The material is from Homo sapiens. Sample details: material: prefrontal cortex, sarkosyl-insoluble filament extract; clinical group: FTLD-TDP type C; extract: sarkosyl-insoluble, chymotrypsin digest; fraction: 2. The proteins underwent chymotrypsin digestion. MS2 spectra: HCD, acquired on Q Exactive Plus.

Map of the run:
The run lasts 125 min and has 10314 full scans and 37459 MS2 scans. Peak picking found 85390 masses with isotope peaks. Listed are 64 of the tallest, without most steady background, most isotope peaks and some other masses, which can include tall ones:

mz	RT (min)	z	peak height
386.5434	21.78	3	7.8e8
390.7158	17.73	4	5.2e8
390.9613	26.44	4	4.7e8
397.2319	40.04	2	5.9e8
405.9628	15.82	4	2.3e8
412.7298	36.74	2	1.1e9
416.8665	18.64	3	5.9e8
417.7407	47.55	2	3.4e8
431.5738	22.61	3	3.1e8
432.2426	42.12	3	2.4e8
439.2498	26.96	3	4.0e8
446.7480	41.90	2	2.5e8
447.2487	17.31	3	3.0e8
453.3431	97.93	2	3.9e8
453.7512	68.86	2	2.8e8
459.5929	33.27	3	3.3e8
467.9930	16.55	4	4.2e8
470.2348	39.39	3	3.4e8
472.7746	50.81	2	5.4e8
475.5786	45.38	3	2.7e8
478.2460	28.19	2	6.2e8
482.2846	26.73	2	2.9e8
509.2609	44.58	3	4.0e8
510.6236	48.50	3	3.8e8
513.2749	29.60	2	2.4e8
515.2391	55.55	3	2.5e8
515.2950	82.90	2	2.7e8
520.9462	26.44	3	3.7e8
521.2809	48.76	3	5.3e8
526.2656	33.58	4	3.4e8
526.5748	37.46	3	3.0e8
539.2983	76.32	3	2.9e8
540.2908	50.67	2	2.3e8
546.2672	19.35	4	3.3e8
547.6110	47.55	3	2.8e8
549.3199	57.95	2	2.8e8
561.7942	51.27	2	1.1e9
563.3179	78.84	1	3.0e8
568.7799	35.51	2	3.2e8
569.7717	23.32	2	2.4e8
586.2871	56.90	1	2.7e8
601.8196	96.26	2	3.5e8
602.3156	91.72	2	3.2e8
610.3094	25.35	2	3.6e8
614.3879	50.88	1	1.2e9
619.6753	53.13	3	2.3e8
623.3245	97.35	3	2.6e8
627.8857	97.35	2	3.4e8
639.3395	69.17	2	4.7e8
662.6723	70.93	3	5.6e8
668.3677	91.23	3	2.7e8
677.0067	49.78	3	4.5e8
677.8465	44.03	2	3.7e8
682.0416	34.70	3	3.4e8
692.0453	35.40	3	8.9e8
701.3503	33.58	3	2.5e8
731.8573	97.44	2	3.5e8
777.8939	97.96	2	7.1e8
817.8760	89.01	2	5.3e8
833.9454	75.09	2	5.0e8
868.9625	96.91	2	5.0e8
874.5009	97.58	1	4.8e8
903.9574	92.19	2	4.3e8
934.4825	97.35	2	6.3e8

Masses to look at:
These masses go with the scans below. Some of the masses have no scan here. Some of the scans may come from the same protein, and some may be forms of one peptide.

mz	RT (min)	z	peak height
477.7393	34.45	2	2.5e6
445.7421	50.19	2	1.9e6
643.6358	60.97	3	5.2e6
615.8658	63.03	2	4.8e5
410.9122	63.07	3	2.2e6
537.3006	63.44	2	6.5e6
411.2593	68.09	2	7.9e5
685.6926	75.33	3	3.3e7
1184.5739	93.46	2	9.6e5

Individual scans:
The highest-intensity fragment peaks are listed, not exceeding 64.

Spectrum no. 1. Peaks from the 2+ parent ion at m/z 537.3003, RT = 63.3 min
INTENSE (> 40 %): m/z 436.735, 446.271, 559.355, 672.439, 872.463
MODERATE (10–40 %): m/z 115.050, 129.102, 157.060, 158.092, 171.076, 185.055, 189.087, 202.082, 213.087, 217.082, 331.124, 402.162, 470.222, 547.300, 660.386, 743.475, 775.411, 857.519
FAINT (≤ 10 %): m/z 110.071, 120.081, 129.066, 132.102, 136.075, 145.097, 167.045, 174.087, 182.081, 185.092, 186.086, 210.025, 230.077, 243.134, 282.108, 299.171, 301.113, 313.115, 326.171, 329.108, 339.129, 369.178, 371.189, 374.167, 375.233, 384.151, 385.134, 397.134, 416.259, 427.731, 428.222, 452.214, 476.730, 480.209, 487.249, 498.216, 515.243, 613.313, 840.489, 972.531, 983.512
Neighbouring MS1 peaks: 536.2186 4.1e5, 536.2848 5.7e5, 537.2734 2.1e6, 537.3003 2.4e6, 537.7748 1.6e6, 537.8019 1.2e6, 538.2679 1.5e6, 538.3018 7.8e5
Assignments: 132.102 y1+ | 375.233 y3+ | 446.271 y4+ | 559.355 y5+ | 672.439 y6+ | 743.475 y7+ | 857.519 y8+ | 217.082 b2+ | 331.124 b3+ | 402.162 b4+ | 515.243 b5+ | 840.489 y8-NH3+ | 313.115 b3-H2O+ | 384.151 b4-H2O+ | 385.134 b4-NH3+ | 498.216 b5-NH3+ | 189.087 a2+ | 374.167 a4+ | 487.249 a5+ | 158.092 int(NA-CO) | 186.086 int(NA) | 202.082 int(DN-CO) | 230.077 int(DN) | 299.171 int(NAL) | 301.113 int(DNA)
Proposed peptides:
1. TDNALIARSL [99%]
Source protein: Large ribosomal subunit protein uL30 (RPL7, P18124)

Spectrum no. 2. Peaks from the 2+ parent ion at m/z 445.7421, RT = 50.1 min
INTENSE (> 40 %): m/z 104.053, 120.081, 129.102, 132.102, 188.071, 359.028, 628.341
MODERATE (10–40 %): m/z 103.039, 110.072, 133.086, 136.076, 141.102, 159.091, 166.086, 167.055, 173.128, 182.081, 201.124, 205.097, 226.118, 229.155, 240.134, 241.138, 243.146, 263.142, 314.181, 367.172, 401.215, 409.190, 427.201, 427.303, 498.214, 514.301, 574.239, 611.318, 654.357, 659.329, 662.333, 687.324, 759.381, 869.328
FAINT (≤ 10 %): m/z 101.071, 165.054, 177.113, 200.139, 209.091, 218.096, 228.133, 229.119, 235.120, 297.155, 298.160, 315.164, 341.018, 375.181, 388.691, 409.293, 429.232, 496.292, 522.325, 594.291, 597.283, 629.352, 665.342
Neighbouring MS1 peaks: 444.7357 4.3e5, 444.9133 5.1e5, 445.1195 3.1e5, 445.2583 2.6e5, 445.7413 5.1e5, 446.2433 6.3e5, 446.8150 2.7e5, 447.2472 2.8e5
Assignments: 132.102 y1+ | 263.142 y2+ | 243.146 b2+ | 314.181 b3+ | 401.215 b4+ | 514.301 b5+ | 628.341 b6+ | 759.381 b7+ | 226.118 b2-NH3+ | 297.155 b3-NH3+ | 496.292 b5-H2O+ | 611.318 b6-NH3+ | 315.164 int(SIN) | 104.053 immonium M
Proposed peptides:
1. NKASINML [95%]
Source protein: Large ribosomal subunit protein uL30 (RPL7, P18124)

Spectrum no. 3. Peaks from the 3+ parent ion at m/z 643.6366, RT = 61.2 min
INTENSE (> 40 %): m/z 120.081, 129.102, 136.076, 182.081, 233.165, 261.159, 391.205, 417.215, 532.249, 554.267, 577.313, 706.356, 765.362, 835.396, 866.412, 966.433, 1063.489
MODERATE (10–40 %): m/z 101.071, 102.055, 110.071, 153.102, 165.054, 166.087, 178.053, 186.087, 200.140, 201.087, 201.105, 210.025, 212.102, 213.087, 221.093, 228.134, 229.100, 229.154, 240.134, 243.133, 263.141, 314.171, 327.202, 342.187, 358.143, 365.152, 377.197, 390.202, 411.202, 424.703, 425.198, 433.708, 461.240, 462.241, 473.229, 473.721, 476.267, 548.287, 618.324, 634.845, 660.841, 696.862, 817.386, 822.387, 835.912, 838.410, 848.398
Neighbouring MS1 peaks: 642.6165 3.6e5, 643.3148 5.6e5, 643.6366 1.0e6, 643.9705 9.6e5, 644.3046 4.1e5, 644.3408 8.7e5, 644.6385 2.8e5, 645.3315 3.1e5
Assignments: 221.093 y2+ | 377.197 y3+ | 476.267 y4+ | 577.313 y5+ | 706.356 y6+ | 835.396 y7+ | 966.433 y8+ | 1063.489 y9+ | 532.249 y9++ | 186.087 b2+ | 342.187 b3+ | 554.267 b5+ | 765.362 b7+ | 866.412 b8+ | 433.708 b8++ | 817.386 y7-H2O+ | 848.398 b8-H2O+ | 424.703 b8-H2O++ | 425.198 b8-NH3++ | 473.229 b9-H2O++ | 473.721 b9-NH3++ | 838.410 a8+ | 358.143 int(PME) | 102.055 immonium E
Proposed peptides:
1. ANRPDPNTPMEETVRAM [99%]
Source protein: Voltage-gated potassium channel subunit beta-2 (KCNAB2, Q13303)

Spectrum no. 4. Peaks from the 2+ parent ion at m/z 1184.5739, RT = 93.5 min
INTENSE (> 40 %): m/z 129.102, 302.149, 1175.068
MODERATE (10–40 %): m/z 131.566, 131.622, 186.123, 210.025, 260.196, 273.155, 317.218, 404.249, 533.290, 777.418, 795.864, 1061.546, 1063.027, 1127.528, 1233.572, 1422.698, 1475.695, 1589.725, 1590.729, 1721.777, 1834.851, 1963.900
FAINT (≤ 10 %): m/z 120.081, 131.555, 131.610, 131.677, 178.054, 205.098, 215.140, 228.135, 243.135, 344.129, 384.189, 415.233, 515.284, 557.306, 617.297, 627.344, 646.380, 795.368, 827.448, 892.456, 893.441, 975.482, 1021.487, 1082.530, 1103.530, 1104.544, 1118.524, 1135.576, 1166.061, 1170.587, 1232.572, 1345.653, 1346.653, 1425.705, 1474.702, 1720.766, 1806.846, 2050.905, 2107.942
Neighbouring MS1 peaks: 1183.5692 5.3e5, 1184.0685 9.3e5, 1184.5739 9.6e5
Assignments: 260.196 y2+ | 317.218 y3+ | 404.249 y4+ | 533.290 y5+ | 646.380 y6+ | 777.418 y7+ | 1021.487 y9+ | 243.135 b2+ | 557.306 b5+ | 1103.530 b10+ | 1232.572 b11+ | 1345.653 b12+ | 1474.702 b13+ | 1589.725 b14+ | 795.368 b14++ | 1720.766 b15+ | 515.284 y5-H2O+ | 1590.729 y14-NH3+ | 795.864 y14-NH3++ | 215.140 a2+ | 1175.068 precursor-NH3++ | 273.155 int(SGK) | 1233.572 b11+ iso1 | 1346.653 b12+ iso1 | 1475.695 b13+ iso1 | 1721.777 b15+ iso1
Proposed peptides:
1. EITGRTTTNEELEDMLESGKL via the M+2 peak [99%]
Source protein: Syntaxin-1B (STX1B, P61266)

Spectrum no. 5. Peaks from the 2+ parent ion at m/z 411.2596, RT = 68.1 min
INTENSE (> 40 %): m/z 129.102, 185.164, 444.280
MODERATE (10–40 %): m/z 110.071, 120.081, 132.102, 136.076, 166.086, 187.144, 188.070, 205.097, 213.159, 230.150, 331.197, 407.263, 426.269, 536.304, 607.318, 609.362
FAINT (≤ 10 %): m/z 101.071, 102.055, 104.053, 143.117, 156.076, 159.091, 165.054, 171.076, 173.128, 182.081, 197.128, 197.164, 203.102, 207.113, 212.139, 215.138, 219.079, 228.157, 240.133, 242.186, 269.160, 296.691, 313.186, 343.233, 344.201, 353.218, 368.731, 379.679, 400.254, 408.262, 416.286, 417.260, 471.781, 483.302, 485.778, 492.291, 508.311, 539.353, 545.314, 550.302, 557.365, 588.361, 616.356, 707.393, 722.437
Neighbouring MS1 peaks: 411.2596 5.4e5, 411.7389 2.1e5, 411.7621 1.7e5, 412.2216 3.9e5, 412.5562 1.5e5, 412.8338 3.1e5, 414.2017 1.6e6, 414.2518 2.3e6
Assignments: 166.086 y1+ | 407.263 y3+ | 508.311 y4+ | 609.362 y5+ | 722.437 y6+ | 213.159 b2+ | 185.164 a2+ | 313.186 int(TTK-H2O) | 331.197 int(TTK) | 343.233 int(TKI) | 444.280 int(ITTK) | 120.081 immonium F
Proposed peptides:
1. VITTKIF [90%]
2. TKLTLVF [10%]
Source protein: Voltage-gated potassium channel subunit beta-2 (KCNAB2, Q13303) (or a close relative)

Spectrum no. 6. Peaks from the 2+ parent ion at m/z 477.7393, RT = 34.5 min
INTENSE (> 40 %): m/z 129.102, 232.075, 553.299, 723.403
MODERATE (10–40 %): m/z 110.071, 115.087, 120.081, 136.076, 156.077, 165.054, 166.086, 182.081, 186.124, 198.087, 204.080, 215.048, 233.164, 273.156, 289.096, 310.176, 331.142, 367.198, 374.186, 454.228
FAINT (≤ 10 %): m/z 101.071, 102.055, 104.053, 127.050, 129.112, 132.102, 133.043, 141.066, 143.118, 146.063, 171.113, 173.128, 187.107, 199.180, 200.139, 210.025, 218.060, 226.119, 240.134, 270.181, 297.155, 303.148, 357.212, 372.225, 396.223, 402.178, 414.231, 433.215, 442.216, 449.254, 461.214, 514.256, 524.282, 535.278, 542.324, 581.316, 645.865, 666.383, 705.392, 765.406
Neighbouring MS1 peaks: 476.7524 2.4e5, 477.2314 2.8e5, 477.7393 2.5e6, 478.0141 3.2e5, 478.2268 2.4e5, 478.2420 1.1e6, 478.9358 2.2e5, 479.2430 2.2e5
Assignments: 182.081 y1+ | 310.176 y2+ | 367.198 y3+ | 454.228 y4+ | 553.299 y5+ | 666.383 y6+ | 723.403 y7+ | 442.216 y8++ | 232.075 b2+ | 289.096 b3+ | 402.178 b4+ | 705.392 y7-H2O+ | 433.215 y8-H2O++ | 204.080 a2+ | 374.186 a4+ | 270.181 int(GIV) | 273.156 int(SGK) | 331.142 int(C(+57.02)GI) | 357.212 int(GIVS) | 372.225 int(VSGK) | 133.043 immonium C(cam) | 136.076 immonium Y
Proposed peptides:
1. AC(+57.02)GIVSGKY [99%]
Source protein: Voltage-gated potassium channel subunit beta-2 (KCNAB2, Q13303)

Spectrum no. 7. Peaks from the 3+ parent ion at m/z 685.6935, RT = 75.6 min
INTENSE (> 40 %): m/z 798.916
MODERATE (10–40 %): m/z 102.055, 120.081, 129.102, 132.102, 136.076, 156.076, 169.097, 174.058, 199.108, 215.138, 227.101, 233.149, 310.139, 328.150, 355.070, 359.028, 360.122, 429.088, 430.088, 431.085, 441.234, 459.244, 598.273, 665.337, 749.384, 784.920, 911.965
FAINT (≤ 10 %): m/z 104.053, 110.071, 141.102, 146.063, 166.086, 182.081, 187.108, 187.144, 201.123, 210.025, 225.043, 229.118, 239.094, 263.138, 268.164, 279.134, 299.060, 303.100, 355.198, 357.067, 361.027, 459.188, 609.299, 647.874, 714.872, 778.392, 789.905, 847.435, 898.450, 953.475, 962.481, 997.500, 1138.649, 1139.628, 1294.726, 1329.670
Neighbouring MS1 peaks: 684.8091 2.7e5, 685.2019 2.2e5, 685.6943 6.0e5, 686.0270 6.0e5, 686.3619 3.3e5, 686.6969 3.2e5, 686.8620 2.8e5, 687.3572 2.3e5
Assignments: 132.102 y1+ | 233.149 y2+ | 459.244 y4+ | 174.058 b1+ | 303.100 b2+ | 360.122 b3+ | 459.188 b4+ | 1329.670 b11+ | 665.337 b11++ | 749.384 b13++ | 798.916 b14++ | 911.965 b16++ | 962.481 b17++ | 215.138 y2-H2O+ | 441.234 y4-H2O+ | 789.905 b14-H2O++ | 953.475 b17-H2O++ | 146.063 a1+ | 141.102 int(PA-CO) | 169.097 int(PA) | 199.108 int(PE-CO) | 201.123 int(VE-CO) | 227.101 int(PE) | 229.118 int(VE) | 268.164 int(VPA) | 310.139 int(PET-H2O) | 328.150 int(PET) | 102.055 immonium E | 104.053 immonium M
Proposed peptides:
1. (+42.01)-MEGVEEKKKEVPAVPETL [99%]
Source protein: Large ribosomal subunit protein uL30 (RPL7, P18124)

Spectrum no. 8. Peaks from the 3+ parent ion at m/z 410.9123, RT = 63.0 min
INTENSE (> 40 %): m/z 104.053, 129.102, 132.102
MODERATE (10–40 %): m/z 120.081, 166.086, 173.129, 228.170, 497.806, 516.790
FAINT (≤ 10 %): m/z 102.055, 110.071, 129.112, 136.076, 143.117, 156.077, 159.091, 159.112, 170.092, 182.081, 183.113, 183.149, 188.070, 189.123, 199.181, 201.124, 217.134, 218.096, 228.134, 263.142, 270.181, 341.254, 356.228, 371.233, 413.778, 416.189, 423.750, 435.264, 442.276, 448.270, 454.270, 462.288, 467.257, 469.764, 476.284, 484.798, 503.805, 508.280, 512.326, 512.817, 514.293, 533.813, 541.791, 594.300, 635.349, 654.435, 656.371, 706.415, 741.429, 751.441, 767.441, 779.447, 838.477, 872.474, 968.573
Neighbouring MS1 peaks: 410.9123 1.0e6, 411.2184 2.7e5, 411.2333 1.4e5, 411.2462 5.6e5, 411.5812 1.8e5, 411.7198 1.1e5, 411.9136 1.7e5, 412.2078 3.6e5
Against scan 2, this peptide measures about 340.25 Da heavier. The peaks in common include scan 2's y1+ and y2+. Shifted by that mass: scan 2's b3+ to 654.435 (b6+ here).
Assignments: 132.102 y1+ | 263.142 y2+ | 228.170 b2+ | 341.254 b3+ | 654.435 b6+ | 371.233 b7++ | 484.798 b9++ | 872.474 y8-H2O+ | 476.284 b9-NH3++ | 356.228 int(KLN) | 104.053 immonium M
Proposed peptides:
1. VKLNKASINML [95%]
Source protein: Large ribosomal subunit protein uL30 (RPL7, P18124)

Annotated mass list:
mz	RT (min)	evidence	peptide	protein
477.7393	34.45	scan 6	AC(+57.02)GIVSGKY	KCNAB2
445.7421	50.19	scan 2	NKASINML	RPL7
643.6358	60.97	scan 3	ANRPDPNTPMEETVRAM	KCNAB2
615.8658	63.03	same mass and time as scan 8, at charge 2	VKLNKASINML	RPL7
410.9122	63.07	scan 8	VKLNKASINML	RPL7
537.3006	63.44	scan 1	TDNALIARSL	RPL7
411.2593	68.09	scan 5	VITTKIF	KCNAB2 (or a close relative)
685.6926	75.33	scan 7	(+42.01)-MEGVEEKKKEVPAVPETL	RPL7
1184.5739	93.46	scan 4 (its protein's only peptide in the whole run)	EITGRTTTNEELEDMLESGKL via the M+2 peak	STX1B (rests on one peptide)

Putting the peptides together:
- Scans 1, 2, 7 and 8: 4 peptides of Large ribosomal subunit protein uL30 (RPL7, P18124). These scans cover residues 1-18, 123-133 and 170-179 of its 248 residues.
- Scans 3, 5 and 6: 3 peptides of Voltage-gated potassium channel subunit beta-2 (KCNAB2, Q13303). These scans cover residues 114-120, 157-173 and 247-255 of its 367 residues. 1 of the peptides could also come from a close relative.